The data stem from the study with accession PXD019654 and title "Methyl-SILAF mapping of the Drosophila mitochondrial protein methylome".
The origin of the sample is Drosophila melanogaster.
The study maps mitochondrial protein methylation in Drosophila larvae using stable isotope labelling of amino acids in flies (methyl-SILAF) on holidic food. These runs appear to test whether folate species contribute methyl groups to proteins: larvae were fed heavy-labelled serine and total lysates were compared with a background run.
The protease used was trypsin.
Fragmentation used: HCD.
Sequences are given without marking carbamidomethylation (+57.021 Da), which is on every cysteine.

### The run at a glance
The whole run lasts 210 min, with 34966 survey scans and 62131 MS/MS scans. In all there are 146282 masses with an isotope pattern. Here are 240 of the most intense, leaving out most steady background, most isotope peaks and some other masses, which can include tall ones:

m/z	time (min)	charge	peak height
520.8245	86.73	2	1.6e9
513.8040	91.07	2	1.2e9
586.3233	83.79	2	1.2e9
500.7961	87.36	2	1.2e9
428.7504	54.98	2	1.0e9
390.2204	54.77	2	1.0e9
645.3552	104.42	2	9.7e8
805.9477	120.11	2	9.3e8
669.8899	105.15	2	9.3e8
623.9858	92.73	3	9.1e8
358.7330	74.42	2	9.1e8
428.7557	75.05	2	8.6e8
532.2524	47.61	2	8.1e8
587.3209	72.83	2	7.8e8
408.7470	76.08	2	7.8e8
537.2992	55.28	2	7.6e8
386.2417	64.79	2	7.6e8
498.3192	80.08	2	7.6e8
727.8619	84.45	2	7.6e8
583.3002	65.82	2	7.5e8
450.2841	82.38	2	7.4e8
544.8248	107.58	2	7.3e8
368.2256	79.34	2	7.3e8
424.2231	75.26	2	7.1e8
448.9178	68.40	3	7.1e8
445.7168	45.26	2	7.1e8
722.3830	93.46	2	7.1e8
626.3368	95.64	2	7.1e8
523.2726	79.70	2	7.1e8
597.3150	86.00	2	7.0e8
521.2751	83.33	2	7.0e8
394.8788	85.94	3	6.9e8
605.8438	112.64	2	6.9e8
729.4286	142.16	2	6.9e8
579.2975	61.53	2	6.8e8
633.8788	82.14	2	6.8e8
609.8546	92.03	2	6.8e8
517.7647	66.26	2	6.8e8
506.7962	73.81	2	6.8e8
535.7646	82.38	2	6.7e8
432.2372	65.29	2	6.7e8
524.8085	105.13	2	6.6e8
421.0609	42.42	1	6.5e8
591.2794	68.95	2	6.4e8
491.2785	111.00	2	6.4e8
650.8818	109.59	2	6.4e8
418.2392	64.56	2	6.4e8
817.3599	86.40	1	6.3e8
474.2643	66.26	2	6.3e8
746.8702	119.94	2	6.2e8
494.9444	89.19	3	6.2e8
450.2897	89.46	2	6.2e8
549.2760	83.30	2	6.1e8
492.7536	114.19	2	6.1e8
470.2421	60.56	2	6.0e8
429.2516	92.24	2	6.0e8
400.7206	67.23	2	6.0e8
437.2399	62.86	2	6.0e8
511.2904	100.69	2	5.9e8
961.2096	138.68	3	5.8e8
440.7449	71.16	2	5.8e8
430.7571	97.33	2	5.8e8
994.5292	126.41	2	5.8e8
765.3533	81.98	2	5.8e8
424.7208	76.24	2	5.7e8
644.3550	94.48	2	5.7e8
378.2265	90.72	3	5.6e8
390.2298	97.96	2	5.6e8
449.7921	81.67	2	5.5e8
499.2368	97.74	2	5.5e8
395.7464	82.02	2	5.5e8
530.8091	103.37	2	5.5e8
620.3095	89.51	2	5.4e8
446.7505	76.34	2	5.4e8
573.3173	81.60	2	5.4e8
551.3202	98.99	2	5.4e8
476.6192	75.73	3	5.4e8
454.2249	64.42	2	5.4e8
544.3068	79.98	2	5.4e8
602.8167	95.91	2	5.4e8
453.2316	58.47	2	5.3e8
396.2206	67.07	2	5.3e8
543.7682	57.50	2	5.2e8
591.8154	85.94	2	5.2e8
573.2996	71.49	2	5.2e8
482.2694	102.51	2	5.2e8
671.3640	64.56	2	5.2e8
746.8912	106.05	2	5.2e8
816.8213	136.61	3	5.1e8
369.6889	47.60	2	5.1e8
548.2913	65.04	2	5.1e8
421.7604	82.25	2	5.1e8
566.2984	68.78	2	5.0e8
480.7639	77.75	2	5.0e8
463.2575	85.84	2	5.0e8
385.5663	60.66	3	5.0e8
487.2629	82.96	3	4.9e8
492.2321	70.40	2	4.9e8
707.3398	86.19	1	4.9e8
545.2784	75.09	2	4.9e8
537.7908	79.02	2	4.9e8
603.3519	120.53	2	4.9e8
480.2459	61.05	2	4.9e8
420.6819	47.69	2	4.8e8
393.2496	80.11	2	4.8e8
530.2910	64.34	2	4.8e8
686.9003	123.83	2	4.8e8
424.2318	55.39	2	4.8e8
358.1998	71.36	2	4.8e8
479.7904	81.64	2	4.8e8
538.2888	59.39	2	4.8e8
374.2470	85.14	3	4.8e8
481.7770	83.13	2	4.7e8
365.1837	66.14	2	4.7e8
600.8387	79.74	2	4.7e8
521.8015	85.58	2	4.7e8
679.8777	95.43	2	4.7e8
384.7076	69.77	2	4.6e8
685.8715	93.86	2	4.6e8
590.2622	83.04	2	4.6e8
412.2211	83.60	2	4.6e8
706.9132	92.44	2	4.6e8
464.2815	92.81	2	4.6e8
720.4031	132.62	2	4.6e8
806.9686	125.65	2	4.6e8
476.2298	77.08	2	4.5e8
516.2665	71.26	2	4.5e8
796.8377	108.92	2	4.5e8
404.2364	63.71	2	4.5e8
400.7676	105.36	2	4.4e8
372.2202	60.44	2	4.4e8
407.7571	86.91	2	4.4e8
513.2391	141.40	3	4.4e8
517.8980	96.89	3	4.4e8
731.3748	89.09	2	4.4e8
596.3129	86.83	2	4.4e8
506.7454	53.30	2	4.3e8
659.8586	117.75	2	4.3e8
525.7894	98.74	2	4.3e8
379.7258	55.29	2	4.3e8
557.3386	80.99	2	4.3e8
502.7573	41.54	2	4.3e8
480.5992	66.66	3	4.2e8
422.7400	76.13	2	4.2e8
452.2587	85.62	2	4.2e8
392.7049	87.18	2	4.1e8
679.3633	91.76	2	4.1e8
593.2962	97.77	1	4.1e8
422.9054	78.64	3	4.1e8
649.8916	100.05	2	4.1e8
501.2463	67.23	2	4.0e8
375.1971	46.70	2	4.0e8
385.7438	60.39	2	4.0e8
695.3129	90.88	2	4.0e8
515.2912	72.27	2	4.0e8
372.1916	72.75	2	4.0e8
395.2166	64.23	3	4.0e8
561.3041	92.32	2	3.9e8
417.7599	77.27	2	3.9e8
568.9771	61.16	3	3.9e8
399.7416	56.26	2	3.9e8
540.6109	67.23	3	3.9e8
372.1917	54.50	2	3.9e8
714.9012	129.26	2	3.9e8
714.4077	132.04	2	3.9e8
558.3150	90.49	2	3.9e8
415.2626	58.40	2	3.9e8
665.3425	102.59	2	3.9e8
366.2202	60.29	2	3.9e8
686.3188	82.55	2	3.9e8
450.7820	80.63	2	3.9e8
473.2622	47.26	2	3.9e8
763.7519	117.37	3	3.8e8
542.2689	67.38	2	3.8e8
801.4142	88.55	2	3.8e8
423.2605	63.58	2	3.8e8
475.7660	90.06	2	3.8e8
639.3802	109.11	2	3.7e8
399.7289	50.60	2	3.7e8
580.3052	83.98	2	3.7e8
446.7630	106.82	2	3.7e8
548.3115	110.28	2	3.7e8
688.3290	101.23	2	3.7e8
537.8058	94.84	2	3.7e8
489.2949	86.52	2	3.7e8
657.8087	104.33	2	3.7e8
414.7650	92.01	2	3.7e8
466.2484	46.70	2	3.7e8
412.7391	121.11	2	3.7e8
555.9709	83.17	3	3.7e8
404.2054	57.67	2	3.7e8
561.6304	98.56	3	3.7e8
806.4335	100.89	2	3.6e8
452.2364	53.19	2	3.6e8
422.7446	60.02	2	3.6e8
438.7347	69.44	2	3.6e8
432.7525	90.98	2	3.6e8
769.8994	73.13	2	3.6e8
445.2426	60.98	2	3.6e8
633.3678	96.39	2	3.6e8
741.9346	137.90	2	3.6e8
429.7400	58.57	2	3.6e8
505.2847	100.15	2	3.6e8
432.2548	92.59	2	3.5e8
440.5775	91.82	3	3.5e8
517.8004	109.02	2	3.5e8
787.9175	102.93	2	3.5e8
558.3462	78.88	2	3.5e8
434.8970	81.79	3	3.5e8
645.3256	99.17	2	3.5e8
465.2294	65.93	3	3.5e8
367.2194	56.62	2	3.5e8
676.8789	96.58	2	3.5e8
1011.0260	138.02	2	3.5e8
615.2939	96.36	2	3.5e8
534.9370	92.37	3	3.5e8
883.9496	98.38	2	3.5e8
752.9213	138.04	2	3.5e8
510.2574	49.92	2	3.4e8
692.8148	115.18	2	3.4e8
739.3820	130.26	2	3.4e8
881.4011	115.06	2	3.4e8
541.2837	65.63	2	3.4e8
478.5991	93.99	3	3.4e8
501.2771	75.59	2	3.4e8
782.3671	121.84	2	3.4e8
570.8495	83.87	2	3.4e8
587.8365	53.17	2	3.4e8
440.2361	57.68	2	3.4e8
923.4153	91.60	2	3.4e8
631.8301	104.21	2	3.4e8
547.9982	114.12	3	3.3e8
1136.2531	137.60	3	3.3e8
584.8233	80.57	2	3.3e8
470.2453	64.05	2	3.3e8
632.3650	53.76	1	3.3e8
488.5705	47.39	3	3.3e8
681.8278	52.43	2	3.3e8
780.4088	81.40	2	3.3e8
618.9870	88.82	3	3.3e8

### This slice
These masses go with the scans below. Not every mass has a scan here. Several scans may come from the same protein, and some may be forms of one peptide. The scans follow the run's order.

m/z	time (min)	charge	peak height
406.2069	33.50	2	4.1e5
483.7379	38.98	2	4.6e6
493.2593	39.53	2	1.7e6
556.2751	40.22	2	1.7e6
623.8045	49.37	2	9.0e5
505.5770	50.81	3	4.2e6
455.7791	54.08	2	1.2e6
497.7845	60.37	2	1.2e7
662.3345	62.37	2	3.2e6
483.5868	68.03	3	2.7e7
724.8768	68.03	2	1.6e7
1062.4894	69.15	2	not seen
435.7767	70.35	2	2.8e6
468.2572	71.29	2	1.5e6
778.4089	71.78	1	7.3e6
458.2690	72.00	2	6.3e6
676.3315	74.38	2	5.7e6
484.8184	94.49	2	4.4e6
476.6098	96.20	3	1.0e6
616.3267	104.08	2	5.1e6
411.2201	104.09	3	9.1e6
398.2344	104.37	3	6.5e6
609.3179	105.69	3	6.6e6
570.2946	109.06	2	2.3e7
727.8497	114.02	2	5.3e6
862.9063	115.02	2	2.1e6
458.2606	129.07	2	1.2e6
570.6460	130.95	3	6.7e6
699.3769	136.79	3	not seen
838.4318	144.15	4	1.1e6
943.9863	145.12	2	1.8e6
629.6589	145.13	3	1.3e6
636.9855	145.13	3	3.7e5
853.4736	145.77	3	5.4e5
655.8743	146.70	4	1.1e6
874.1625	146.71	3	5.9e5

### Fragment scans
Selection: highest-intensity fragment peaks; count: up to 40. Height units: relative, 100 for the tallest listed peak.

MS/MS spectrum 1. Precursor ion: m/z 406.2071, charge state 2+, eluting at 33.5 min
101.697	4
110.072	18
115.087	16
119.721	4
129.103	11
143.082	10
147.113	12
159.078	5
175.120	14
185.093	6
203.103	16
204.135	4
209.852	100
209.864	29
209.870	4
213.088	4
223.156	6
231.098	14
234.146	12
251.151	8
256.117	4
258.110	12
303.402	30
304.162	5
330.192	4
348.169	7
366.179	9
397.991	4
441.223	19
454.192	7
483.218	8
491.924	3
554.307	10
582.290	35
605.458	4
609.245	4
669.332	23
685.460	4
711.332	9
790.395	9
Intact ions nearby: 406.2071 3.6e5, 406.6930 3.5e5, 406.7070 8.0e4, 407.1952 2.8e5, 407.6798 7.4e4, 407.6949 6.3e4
Hits:
* AADIHER: very high
Marked peaks: 110.072: Imm-H, 115.087: a2, 143.082: b2, 175.120: y1, 258.110: b3, 304.162: y2, 366.179: int. DIH, 441.223: y3, 554.307: y4, 669.332: y5

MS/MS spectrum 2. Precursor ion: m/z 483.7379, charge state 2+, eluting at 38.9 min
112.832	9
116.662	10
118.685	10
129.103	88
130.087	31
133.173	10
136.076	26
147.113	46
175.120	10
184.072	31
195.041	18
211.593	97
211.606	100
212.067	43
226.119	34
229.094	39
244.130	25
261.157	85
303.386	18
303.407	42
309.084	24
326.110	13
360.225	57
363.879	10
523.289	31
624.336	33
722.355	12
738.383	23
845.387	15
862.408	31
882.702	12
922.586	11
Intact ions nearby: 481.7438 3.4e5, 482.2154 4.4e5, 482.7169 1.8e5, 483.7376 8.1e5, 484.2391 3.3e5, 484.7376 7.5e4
Hits:
* NNNTYVNK: very high
Marked peaks: 129.103: y1-18, 130.087: y1-17, 136.076: Imm-Y, 147.113: y1, 212.067: b2-17, 229.094: b2, 244.130: y2-17, 261.157: y2, 326.110: b3-17, 360.225: y3, 523.289: y4, 624.336: y5, 738.383: y6

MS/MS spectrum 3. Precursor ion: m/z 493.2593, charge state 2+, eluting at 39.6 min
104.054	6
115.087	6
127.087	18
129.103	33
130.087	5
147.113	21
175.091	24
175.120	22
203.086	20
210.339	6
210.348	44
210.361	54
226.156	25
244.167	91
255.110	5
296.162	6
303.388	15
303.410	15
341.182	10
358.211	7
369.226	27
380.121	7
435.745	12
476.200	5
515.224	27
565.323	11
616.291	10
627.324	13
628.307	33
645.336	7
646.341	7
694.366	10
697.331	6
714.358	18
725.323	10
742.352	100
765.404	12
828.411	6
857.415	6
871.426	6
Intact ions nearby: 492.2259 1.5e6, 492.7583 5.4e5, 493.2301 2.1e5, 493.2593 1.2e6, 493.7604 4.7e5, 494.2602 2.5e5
Hits:
* DRNELNPK: very high
Marked peaks: 129.103: y1-18, 130.087: y1-17, 147.113: y1, 226.156: y2-18, 244.167: y2, 255.110: b2-17, 341.182: y3-17, 358.211: y3, 435.745: y7^2, 515.224: b4, 628.307: b5, 714.358: a6, 725.323: b6-17, 742.352: b6

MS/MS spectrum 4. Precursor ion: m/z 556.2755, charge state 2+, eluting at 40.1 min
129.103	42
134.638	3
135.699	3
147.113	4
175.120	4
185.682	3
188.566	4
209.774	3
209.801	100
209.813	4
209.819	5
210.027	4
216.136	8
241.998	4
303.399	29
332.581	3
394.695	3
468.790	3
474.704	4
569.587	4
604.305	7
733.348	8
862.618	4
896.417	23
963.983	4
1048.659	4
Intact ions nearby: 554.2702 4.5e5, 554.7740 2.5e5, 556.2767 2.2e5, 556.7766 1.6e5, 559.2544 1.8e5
Hits: not identified

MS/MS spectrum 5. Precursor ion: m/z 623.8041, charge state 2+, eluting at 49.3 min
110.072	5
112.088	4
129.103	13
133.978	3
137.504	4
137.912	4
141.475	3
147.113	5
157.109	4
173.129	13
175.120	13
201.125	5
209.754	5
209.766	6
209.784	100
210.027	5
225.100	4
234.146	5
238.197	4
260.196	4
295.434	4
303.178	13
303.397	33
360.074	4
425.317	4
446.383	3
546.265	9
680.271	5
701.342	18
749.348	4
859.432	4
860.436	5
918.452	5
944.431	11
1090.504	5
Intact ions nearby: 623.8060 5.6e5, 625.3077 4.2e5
Hits:
* RMNLADNEQR: moderate
Marked peaks: 112.088: Imm-R-17, 157.109: y1-18, 175.120: y1, 303.178: y2, 546.265: y4, 701.342: b6, 944.431: b8, 1090.504: y9

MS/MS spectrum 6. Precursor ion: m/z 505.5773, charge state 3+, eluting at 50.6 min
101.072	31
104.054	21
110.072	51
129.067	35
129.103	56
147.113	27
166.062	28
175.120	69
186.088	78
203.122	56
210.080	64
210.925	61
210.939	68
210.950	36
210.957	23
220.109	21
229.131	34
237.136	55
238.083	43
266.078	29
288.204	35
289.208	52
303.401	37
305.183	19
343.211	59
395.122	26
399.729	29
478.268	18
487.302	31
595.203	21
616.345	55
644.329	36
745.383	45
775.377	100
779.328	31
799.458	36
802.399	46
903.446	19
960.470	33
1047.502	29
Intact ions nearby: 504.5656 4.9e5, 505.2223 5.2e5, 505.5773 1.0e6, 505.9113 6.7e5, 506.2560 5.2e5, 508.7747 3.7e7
Hits:
* AGGAGGPSGTGTGGAHFR: very high
Marked peaks: 101.072: a2, 110.072: Imm-H, 129.067: b2, 175.120: y1, 186.088: b3, 644.329: y6, 745.383: y7, 802.399: y8, 903.446: y9, 960.470: y10, 1047.502: y11

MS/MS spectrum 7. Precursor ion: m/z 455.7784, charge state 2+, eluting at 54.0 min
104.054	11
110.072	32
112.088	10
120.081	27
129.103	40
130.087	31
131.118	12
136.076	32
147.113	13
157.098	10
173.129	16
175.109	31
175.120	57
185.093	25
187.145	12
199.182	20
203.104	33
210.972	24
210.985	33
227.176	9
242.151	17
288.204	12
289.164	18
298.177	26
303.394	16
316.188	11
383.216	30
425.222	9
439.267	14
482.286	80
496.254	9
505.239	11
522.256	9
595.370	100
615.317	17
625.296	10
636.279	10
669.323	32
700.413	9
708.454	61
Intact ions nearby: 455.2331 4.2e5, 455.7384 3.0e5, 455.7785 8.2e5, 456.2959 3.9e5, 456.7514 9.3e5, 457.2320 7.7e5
Hits:
* TTIIVAHR: high
Marked peaks: 110.072: Imm-H, 112.088: Imm-R-17, 175.109: a2, 175.120: y1, 185.093: b2-18, 199.182: int. II-28, 203.104: b2, 227.176: int. II, 298.177: b3-18, 316.188: b3, 383.216: y3, 482.286: y4, 595.370: y5, 708.454: y6

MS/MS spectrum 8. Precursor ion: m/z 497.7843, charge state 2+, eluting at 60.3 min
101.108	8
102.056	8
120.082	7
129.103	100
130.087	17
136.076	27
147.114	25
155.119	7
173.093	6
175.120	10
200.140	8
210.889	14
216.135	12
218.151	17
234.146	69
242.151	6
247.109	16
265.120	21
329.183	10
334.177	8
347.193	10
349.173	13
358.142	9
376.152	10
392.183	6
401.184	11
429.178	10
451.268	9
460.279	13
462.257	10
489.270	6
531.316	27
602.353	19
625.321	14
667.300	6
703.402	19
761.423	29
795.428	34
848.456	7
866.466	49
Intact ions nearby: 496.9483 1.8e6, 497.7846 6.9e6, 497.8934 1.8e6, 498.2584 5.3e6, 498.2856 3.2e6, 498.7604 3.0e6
Hits:
* KAGLYLDSK: very high
Marked peaks: 101.108: a1, 129.103: y1-18, 130.087: y1-17, 136.076: Imm-Y, 147.114: y1, 200.140: b2, 216.135: y2-18, 234.146: y2, 242.151: int. AGL, 334.177: int. GLY, 349.173: y3, 392.183: int. YLD, 462.257: y4, 489.270: p-17^2, 625.321: y5, 761.423: b7, 795.428: y7, 848.456: b8, 866.466: y8
Probably co-isolated: EYTAAIEAK/2 at m/z 498.26, with 218.151: y2, 347.193: y3, 460.279: y4, 531.316: y5, 602.353: y6, 703.402: y7

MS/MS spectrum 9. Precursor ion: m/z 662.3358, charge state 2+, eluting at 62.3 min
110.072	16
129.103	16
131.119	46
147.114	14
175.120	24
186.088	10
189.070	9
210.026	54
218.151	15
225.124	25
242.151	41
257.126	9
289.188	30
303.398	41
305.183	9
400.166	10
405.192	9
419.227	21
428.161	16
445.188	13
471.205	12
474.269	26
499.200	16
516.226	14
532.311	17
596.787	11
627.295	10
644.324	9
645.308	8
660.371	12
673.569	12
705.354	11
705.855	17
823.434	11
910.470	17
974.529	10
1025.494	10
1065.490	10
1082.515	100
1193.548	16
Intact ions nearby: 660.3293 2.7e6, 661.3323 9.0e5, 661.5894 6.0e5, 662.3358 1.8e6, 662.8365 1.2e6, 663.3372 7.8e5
Hits:
* LQGDSYQINGTK: very high
Marked peaks: 129.103: y1-18, 147.114: y1, 186.088: int. QG, 225.124: b2-17, 242.151: b2, 305.183: y3, 419.227: y4, 532.311: y5, 596.787: y11-18^2, 660.371: y6, 823.434: y7, 910.470: y8, 1025.494: y9, 1065.490: y10-17, 1082.515: y10, 1193.548: y11-17

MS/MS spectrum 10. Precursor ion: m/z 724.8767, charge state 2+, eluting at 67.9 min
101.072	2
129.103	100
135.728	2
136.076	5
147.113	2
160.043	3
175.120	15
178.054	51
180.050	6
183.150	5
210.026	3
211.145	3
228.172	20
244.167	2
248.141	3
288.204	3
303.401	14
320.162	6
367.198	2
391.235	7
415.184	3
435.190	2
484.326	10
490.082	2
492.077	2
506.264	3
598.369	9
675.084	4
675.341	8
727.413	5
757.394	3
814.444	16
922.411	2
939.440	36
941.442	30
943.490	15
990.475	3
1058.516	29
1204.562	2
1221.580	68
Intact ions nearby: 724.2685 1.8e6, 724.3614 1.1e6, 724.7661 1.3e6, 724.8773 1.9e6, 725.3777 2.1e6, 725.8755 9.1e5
Hits:
* VKYDESENPVIR: very high
Marked peaks: 136.076: Imm-Y, 175.120: y1, 211.145: b2-17, 228.172: b2, 288.204: y2, 391.235: b3, 484.326: y4, 506.264: b4, 598.369: y5, 675.341: y11^2, 727.413: y6, 814.444: y7, 943.490: y8, 1058.516: y9, 1204.562: y10-17, 1221.580: y10

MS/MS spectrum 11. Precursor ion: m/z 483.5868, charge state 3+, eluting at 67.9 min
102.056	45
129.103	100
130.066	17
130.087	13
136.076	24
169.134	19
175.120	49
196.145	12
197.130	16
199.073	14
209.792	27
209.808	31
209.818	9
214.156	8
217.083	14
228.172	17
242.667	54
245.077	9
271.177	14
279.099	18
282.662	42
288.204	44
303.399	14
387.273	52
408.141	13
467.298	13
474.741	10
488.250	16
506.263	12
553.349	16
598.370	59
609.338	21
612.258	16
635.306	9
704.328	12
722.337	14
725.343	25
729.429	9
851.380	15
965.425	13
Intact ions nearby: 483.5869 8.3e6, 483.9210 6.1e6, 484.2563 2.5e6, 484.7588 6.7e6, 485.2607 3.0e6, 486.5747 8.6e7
Same neutral mass as scan 10, in a different charge state and at about the same time. Recurring here: that scan's b2, b4, y1, y2 and y5.
Hits:
* VKYDESENPVIR: high
Marked peaks: 102.056: Imm-E, 136.076: Imm-Y, 169.134: int. PV-28, 175.120: y1, 197.130: int. PV, 199.073: int. ES-18, 217.083: int. ES, 228.172: b2, 242.667: y4^2, 245.077: int. DE, 271.177: y2-17, 279.099: int. YD, 288.204: y2, 387.273: y3, 408.141: int. YDE, 467.298: y4-17, 488.250: b4-18, 506.263: b4, 598.370: y5, 635.306: b5, 704.328: b6-18, 722.337: b6, 851.380: b7, 965.425: b8

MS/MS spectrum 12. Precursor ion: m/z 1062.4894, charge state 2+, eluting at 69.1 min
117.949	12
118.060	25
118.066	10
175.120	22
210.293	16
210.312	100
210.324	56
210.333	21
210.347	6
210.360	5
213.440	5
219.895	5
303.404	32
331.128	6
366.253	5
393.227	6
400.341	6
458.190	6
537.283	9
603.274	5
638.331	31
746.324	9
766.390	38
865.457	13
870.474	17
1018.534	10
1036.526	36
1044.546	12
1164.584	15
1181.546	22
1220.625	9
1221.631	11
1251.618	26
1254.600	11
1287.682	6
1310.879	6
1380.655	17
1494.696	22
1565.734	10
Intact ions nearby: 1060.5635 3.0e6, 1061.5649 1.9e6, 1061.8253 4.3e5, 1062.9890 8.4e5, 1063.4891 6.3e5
Hits:
* LDNDTANESQGNVQTGSAFR: very high
Marked peaks: 175.120: y1, 331.128: int. NDT, 393.227: y3, 458.190: b4, 537.283: y5, 638.331: y6, 766.390: y7, 865.457: y8, 1036.526: y10, 1164.584: y11, 1251.618: y12, 1380.655: y13, 1494.696: y14, 1565.734: y15

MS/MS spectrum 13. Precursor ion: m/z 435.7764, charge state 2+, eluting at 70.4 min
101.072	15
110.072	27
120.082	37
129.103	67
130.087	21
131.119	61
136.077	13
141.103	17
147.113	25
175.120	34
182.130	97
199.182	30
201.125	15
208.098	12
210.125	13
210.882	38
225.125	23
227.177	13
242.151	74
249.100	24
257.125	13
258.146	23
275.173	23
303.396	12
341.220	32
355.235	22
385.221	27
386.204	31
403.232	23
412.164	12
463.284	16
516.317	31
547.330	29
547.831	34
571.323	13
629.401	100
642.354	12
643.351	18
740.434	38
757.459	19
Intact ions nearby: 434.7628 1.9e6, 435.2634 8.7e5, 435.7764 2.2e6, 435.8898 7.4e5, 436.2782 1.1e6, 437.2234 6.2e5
Hits:
* LQLIQQK: very high
Marked peaks: 101.072: Imm-Q, 129.103: y1-18, 130.087: y1-17, 147.113: y1, 225.125: b2-17, 242.151: b2, 258.146: y2-17, 275.173: y2, 355.235: b3, 385.221: y3-18, 386.204: y3-17, 403.232: y3, 516.317: y4, 629.401: y5, 740.434: y6-17, 757.459: y6

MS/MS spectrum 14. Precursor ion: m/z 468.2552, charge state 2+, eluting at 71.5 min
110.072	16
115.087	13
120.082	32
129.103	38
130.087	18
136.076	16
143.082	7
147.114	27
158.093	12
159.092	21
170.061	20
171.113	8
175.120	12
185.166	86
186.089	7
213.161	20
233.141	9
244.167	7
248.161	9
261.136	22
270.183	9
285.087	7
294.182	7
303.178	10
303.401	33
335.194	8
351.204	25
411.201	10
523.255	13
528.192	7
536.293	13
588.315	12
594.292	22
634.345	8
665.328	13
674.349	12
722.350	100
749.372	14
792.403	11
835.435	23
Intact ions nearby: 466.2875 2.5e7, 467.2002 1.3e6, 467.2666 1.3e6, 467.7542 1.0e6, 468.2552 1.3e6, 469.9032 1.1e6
Hits:
* VLGAAGDGFK selected as M+1: very high
Marked peaks: 115.087: int. AA-28, 120.082: Imm-F, 129.103: y1-18, 130.087: y1-17, 143.082: int. AA, 147.114: y1, 171.113: int. LG, 185.166: a2, 213.161: b2, 270.183: b3, 294.182: y2, 351.204: y3, 523.255: y5, 594.292: y6, 665.328: y7, 722.350: y8, 835.435: y9

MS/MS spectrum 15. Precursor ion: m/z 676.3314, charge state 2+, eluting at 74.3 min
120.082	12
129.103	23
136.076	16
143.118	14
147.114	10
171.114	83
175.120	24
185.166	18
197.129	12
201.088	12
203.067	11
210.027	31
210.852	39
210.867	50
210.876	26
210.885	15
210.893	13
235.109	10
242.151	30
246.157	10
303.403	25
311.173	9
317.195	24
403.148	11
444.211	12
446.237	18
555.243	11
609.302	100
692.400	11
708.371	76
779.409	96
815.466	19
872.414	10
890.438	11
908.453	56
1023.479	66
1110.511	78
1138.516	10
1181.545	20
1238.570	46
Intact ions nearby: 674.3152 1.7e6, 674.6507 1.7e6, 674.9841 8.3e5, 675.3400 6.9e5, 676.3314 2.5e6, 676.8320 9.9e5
Hits:
* LGASDEAVYEAAR: very high
Marked peaks: 136.076: Imm-Y, 143.118: a2, 171.114: b2, 175.120: y1, 201.088: int. EA, 203.067: int. SD, 242.151: b3, 246.157: y2, 311.173: b4-18, 317.195: y3, 403.148: int. ASDE, 444.211: b5, 446.237: y4, 555.243: b6-18, 609.302: y5, 708.371: y6, 779.409: y7, 890.438: y8-18, 908.453: y8, 1023.479: y9, 1110.511: y10, 1181.545: y11, 1238.570: y12

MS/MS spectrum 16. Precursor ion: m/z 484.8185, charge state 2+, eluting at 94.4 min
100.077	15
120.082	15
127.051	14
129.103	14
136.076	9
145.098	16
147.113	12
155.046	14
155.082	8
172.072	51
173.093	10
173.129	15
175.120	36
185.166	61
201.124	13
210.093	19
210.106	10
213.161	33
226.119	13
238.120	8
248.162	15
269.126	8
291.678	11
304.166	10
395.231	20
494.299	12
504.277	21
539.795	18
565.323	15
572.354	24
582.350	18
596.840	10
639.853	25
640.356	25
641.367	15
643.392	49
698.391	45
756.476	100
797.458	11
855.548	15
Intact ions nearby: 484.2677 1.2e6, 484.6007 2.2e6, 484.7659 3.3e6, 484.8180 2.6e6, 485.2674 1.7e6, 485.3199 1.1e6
Hits:
* IVIANAVLR: very high
Marked peaks: 175.120: y1, 185.166: a2, 213.161: b2, 494.299: b5-17, 572.354: y5, 643.392: y6, 756.476: y7, 855.548: y8
Probably co-isolated: GNVGFVFTK/2 at m/z 484.77, with 147.113: y1, 172.072: b2, 248.162: y2, 395.231: y3, 641.367: y5, 698.391: y6, 797.458: y7

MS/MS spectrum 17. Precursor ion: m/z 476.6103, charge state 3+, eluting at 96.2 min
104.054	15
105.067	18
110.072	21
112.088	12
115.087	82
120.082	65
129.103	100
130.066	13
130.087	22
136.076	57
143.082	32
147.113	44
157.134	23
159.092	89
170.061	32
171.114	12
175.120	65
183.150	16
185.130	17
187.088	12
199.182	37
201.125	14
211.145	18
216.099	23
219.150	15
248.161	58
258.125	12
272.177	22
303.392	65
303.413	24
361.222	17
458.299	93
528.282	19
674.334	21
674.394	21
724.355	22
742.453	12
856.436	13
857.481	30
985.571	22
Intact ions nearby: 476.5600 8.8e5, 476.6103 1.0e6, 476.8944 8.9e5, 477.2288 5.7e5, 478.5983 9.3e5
Hits:
* AAWLKDNGLPITK selected as M+1: very high
Marked peaks: 115.087: a2, 129.103: y1-18, 130.087: y1-17, 143.082: b2, 147.113: y1, 159.092: Imm-W, 248.161: y2, 458.299: y4, 742.453: y7, 856.436: b8, 857.481: y8, 985.571: y9

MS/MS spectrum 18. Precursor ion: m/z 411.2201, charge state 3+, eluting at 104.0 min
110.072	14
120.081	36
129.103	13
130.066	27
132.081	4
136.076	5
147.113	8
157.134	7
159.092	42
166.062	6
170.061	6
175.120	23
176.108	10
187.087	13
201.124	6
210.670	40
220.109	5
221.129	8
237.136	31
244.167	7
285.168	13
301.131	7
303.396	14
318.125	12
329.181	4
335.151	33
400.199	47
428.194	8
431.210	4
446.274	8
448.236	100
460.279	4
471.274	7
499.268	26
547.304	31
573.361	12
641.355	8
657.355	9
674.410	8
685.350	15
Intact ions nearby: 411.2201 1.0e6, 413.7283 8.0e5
Hits:
* VHYVWVLCR: very high
Marked peaks: 110.072: Imm-H, 136.076: Imm-Y, 159.092: Imm-W, 175.120: y1, 237.136: b2, 301.131: int. HY, 318.125: y2-17, 335.151: y2, 400.199: b3, 431.210: y3-17, 448.236: y3, 471.274: a4, 499.268: b4, 547.304: y4, 657.355: a5, 685.350: b5

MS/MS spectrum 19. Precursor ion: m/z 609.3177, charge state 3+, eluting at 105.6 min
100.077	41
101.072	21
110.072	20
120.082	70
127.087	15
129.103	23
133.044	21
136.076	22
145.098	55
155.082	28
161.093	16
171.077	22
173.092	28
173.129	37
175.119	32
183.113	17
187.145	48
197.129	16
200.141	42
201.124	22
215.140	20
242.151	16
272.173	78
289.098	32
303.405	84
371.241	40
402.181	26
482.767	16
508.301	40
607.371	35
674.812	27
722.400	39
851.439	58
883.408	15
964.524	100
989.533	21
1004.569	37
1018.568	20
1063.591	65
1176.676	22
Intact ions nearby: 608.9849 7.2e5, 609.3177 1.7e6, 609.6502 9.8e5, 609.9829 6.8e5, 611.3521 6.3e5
Hits: no confident match

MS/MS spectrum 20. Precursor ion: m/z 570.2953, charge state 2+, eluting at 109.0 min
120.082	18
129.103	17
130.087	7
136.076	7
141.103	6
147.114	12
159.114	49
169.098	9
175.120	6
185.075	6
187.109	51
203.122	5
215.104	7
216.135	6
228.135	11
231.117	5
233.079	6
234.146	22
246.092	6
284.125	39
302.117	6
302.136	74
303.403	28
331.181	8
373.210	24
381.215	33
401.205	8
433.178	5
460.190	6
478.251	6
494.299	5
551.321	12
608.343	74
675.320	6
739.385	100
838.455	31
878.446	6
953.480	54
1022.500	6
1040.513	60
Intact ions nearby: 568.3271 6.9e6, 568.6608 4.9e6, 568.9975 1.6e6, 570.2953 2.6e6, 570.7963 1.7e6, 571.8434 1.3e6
Hits:
* VSDVMGGLFSK: very high
Marked peaks: 120.082: Imm-F, 129.103: y1-18, 130.087: y1-17, 147.114: y1, 159.114: a2, 169.098: b2-18, 187.109: b2, 203.122: int. VM-28, 215.104: int. DV, 216.135: y2-18, 228.135: int. GGL, 231.117: int. VM, 234.146: y2, 246.092: int. MGG, 284.125: b3-18, 302.136: b3, 373.210: a4, 381.215: y3, 401.205: b4, 433.178: int. SDVM, 494.299: y4, 551.321: y5, 608.343: y6, 739.385: y7, 838.455: y8, 953.480: y9, 1022.500: y10-18, 1040.513: y10

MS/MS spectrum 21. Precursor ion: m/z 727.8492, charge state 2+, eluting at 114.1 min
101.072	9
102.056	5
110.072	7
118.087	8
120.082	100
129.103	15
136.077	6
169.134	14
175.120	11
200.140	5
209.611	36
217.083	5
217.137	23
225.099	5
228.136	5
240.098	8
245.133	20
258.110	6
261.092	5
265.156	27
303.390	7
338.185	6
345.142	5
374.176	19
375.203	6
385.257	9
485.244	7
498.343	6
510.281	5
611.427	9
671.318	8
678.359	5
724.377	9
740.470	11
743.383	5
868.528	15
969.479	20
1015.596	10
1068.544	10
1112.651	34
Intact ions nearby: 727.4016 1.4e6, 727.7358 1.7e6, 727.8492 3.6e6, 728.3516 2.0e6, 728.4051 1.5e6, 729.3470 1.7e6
Hits:
* LMELSANSSEQFV: high
Marked peaks: 101.072: Imm-Q, 102.056: Imm-E, 118.087: y1, 120.082: Imm-F, 217.137: a2, 245.133: b2, 265.156: y2, 345.142: int. SEQ, 374.176: b3, 375.203: y3-18

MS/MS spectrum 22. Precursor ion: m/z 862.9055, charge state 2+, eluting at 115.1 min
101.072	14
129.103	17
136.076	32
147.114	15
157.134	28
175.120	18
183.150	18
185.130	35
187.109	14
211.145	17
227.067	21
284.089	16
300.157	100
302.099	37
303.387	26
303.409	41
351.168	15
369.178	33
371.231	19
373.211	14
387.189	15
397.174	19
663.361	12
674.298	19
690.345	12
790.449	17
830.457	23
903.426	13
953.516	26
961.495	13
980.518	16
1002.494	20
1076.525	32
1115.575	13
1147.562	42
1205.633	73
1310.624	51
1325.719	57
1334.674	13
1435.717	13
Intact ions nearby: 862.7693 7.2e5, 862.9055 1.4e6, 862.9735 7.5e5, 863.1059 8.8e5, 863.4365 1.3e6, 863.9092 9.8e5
Hits:
* EDGIYADMWQQQLK: very high
Marked peaks: 101.072: Imm-Q, 129.103: y1-18, 136.076: Imm-Y, 147.114: y1, 227.067: b2-18, 284.089: b3-18, 302.099: b3, 371.231: y3-17, 397.174: b4-18, 830.457: y6, 961.495: y7, 1076.525: y8, 1147.562: y9, 1310.624: y10
Probably co-isolated: ALDVPLIVTEHYPEK/2 at m/z 862.47, with 185.130: b2, 300.157: b3, 373.211: y3, 903.426: y7, 1002.494: y8, 1115.575: y9, 1325.719: y11

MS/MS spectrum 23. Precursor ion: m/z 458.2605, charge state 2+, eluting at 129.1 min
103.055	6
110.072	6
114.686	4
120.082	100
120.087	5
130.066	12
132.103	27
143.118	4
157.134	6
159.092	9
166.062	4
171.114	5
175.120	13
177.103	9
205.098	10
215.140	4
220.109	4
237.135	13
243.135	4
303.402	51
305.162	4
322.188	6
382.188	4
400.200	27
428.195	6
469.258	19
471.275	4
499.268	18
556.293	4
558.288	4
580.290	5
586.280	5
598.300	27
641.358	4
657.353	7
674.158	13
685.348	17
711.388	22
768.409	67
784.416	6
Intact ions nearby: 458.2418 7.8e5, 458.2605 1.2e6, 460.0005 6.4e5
Relative to scan 18, the neutral mass is about 316.13 Da lighter. The peaks in common include scan 18's b2, b3, b4 and b5. Moved by the same mass: that scan's y3 to 132.103 (y1 here).
Hits:
* VHYVWVL: very high
Marked peaks: 110.072: Imm-H, 132.103: y1, 159.092: Imm-W, 237.135: b2, 382.188: b3-18, 400.200: b3, 471.275: a4, 499.268: b4, 586.280: int. HYVW, 657.353: a5, 685.348: b5, 784.416: b6

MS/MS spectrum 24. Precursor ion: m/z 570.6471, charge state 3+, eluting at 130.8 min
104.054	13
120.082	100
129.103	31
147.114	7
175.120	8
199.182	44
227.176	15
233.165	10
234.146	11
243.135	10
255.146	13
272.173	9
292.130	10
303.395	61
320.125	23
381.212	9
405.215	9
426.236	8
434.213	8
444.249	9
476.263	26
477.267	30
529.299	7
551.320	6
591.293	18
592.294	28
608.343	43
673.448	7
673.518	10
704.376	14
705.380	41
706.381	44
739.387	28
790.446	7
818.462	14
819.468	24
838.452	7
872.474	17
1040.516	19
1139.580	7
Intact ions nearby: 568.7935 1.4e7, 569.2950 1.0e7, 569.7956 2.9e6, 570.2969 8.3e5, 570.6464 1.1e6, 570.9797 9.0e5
Against scan 20, the neutral mass is about 570.34 Da heavier. The peaks in common include scan 20's y1, y2, y3, y5, y6, y7, y8 and y10. Shifted by that mass: scan 20's b3 to 872.474 (b8 here).
Hits:
* LLTDKVSDVMGGLFSK: very high
Marked peaks: 104.054: Imm-M, 120.082: Imm-F, 129.103: y1-18, 147.114: y1, 199.182: a2, 227.176: b2, 234.146: y2, 381.212: y3, 405.215: int. GLFS, 444.249: int. TDKV, 477.267: y4-17, 551.320: y5, 608.343: y6, 739.387: y7, 838.452: y8, 872.474: b8, 1040.516: y10, 1139.580: y11

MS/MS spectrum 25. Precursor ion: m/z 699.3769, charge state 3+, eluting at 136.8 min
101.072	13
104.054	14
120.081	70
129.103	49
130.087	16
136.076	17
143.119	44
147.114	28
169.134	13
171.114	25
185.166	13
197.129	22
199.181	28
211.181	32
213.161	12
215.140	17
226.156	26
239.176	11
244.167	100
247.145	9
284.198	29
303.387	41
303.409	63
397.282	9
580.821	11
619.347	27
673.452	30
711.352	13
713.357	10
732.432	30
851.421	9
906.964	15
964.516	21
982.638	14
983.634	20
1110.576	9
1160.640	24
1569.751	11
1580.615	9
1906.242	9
Hits: unknown

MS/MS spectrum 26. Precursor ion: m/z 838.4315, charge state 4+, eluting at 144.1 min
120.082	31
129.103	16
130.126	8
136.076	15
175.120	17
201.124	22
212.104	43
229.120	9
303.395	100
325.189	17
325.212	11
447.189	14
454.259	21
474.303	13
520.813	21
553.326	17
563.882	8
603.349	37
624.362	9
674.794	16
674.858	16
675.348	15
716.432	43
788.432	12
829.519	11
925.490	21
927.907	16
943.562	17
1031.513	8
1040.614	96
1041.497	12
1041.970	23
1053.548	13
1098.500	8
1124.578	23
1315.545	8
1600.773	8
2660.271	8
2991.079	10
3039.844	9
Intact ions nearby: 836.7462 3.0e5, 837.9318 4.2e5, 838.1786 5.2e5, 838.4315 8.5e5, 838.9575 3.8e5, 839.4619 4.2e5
Hits:
* IDPSFDQKDFLRDCETDIIPNILESIVR selected as M+2: high
Marked peaks: 120.082: Imm-F, 175.120: y1, 201.124: a2, 212.104: int. PN, 229.120: b2, 325.189: int. IPN, 447.189: int. DPSF, 474.303: y4, 520.813: y9^2, 603.349: y5, 716.432: y6, 829.519: y7, 943.562: y8, 1040.614: y9, 1041.970: b17^2, 1098.500: b18^2

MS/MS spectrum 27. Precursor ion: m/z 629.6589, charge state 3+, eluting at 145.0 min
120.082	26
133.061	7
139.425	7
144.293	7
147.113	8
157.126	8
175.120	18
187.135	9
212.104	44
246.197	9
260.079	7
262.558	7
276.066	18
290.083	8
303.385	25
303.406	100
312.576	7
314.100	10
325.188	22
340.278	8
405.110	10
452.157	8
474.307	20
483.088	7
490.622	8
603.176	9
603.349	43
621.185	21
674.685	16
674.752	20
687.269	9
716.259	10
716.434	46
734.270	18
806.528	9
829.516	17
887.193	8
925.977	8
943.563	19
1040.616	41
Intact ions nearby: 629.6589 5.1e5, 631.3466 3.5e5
Hits:
* DCETDIIPNILESIVR: very high
Marked peaks: 175.120: y1, 212.104: int. PN, 276.066: b2, 290.083: int. CE, 325.188: int. IPN, 405.110: b3, 474.307: y4, 603.176: b5-18, 603.349: y5, 621.185: b5, 716.259: b6-18, 716.434: y6, 734.270: b6, 829.516: y7, 943.563: y8, 1040.616: y9

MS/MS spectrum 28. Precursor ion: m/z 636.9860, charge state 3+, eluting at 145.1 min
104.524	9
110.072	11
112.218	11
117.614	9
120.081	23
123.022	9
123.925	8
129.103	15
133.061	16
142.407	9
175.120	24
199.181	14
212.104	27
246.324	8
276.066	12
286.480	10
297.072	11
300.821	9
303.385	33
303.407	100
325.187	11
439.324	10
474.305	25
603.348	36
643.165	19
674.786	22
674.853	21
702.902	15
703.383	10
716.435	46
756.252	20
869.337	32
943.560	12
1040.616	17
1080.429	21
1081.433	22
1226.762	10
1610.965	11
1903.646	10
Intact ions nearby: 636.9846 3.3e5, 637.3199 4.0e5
Relative to scan 27, this peptide measures about 21.98 Da heavier. Recurring here: scan 27's b2, y1, y4, y5, y6, y8 and y9. Moved by the same mass: scan 27's b5 to 643.165, b6 to 756.252.
Hits:
* DCETDIIPNILESIVR plus a sodium ion in place of a proton (+21.982 Da), site not determined: high
Marked peaks: 175.120: y1, 276.066: b2, 325.187: int. IPN, 474.305: y4, 603.348: y5, 643.165: b5, 716.435: y6, 756.252: b6, 869.337: b7, 943.560: y8, 1040.616: y9, 1080.429: b9, 1081.433: b9 13C

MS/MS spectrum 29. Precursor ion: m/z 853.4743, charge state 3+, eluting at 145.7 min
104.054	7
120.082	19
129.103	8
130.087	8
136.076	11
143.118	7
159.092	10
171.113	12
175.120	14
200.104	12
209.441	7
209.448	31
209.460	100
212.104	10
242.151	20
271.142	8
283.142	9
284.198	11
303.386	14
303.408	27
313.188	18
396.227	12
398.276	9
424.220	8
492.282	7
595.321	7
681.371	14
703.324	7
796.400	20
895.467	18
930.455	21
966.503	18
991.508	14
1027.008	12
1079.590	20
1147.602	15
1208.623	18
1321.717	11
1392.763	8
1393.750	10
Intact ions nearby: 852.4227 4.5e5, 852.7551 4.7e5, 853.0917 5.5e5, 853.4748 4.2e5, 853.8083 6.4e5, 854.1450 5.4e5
Hits:
* IGIAAQATGIAQAALELAVDYSQKR: high
Marked peaks: 136.076: Imm-Y, 143.118: a2, 171.113: b2, 175.120: y1, 242.151: int. GIA, 271.142: int. AAQ, 284.198: b3, 313.188: int. IAQ, 681.371: y5, 796.400: y6, 895.467: y7, 966.503: y8, 1079.590: y9, 1208.623: y10, 1321.717: y11, 1392.763: y12

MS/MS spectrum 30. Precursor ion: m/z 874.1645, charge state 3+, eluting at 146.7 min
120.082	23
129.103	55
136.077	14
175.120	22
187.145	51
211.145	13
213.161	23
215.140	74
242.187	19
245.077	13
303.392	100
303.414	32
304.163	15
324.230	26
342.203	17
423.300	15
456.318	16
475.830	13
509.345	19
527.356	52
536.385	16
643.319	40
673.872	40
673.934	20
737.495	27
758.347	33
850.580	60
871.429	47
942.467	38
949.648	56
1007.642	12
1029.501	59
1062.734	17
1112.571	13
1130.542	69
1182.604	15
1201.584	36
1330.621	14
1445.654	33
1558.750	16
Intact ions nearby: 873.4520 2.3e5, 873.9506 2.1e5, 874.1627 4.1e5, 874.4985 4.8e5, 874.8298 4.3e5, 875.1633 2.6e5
Hits:
* TLLKAPIIVLLDEATSALDTHTER: very high
Marked peaks: 175.120: y1, 187.145: a2, 211.145: int. PI, 213.161: int. IV, 215.140: b2, 242.187: int. LK, 245.077: int. DE, 304.163: y2, 324.230: int. PII, 342.203: int. LLD, 423.300: int. PIIV, 456.318: b4, 509.345: b5-18, 527.356: b5, 536.385: int. PIIVL, 643.319: y5, 737.495: b7, 758.347: y6, 850.580: b8, 871.429: y7, 942.467: y8, 949.648: b9, 1029.501: y9, 1062.734: b10, 1130.542: y10, 1201.584: y11, 1330.621: y12, 1445.654: y13, 1558.750: y14

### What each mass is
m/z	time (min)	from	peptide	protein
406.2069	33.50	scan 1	AADIHER	Hmt-1
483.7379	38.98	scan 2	NNNTYVNK	Mitochondrial import inner membrane translocase subunit TIM44 (Q8IHE3)
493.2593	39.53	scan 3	DRNELNPK	Mitochondrial import inner membrane translocase subunit TIM44 (Q8IHE3)
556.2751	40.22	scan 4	unassigned	-
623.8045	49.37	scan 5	RMNLADNEQR (uncertain)	Hmt-1, if the peptide is right
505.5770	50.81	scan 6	AGGAGGPSGTGTGGAHFR	Hmt-1
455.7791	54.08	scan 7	TTIIVAHR	Hmt-1
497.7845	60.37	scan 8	KAGLYLDSK	Mitochondrial import inner membrane translocase subunit TIM44 (Q8IHE3)
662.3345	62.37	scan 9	LQGDSYQINGTK	Short-chain specific acyl-CoA dehydrogenase, mitochondrial (Q9VGC2)
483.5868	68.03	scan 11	VKYDESENPVIR	Mitochondrial import inner membrane translocase subunit TIM44 (Q8IHE3)
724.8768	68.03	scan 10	VKYDESENPVIR	Mitochondrial import inner membrane translocase subunit TIM44 (Q8IHE3)
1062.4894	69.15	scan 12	LDNDTANESQGNVQTGSAFR	Hmt-1
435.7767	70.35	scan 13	LQLIQQK	Short-chain specific acyl-CoA dehydrogenase, mitochondrial (Q9VGC2)
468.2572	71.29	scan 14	VLGAAGDGFK selected as M+1	Short-chain specific acyl-CoA dehydrogenase, mitochondrial (Q9VGC2)
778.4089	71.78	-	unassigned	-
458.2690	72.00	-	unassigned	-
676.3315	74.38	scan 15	LGASDEAVYEAAR	Hmt-1
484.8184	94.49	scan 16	IVIANAVLR	Short-chain specific acyl-CoA dehydrogenase, mitochondrial (Q9VGC2)
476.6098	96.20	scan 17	AAWLKDNGLPITK selected as M+1	Short-chain specific acyl-CoA dehydrogenase, mitochondrial (Q9VGC2)
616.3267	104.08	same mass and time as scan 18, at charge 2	VHYVWVLCR	Mitochondrial import inner membrane translocase subunit TIM44 (Q8IHE3)
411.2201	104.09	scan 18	VHYVWVLCR	Mitochondrial import inner membrane translocase subunit TIM44 (Q8IHE3)
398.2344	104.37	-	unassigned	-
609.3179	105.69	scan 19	unassigned	-
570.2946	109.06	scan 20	VSDVMGGLFSK	Mitochondrial import inner membrane translocase subunit TIM44 (Q8IHE3)
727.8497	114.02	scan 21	LMELSANSSEQFV	Mitochondrial import inner membrane translocase subunit TIM44 (Q8IHE3)
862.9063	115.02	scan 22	EDGIYADMWQQQLK	Hmt-1
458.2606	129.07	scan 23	VHYVWVL	Mitochondrial import inner membrane translocase subunit TIM44 (Q8IHE3)
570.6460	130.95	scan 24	LLTDKVSDVMGGLFSK	Mitochondrial import inner membrane translocase subunit TIM44 (Q8IHE3)
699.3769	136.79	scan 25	unassigned	-
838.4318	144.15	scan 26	IDPSFDQKDFLRDCETDIIPNILESIVR selected as M+2	Mitochondrial import inner membrane translocase subunit TIM44 (Q8IHE3)
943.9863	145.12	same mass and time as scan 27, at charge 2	DCETDIIPNILESIVR	Mitochondrial import inner membrane translocase subunit TIM44 (Q8IHE3)
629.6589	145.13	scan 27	DCETDIIPNILESIVR	Mitochondrial import inner membrane translocase subunit TIM44 (Q8IHE3)
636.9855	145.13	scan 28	DCETDIIPNILESIVR + a sodium ion in place of a proton (+21.982 Da) (site open)	Mitochondrial import inner membrane translocase subunit TIM44 (Q8IHE3)
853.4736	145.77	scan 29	IGIAAQATGIAQAALELAVDYSQKR	Short-chain specific acyl-CoA dehydrogenase, mitochondrial (Q9VGC2)
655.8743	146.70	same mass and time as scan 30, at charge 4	TLLKAPIIVLLDEATSALDTHTER	Hmt-1
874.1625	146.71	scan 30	TLLKAPIIVLLDEATSALDTHTER	Hmt-1

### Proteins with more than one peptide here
- Scans 1, 6, 7, 12, 15, 22 and 30: 7 peptides of ATP-binding cassette sub-family B member 6 (Hmt-1, Q9VF20). These scans cover residues 207-226, 675-694, 726-749, 763-770, 801-814 and 840-857 of its 866 residues. Scan 5 may belong here too.
- Scans 2, 3, 8, 10, 11, 18, 20, 21, 23, 24, 26, 27 and 28: 11 peptides of Mitochondrial import inner membrane translocase subunit TIM44 (CG11779, Q8IHE3). These scans cover residues 257-264, 270-281, 285-300, 313-340, 367-375, 426-442 and 447-459 of its 459 residues.
- Scans 9, 13, 14, 16, 17 and 29: 6 peptides of Short-chain specific acyl-CoA dehydrogenase, mitochondrial (Dmel\CG4860, Q9VGC2). These scans cover residues 174-185, 255-264, 275-299, 309-315, 333-345 and 402-410 of its 415 residues.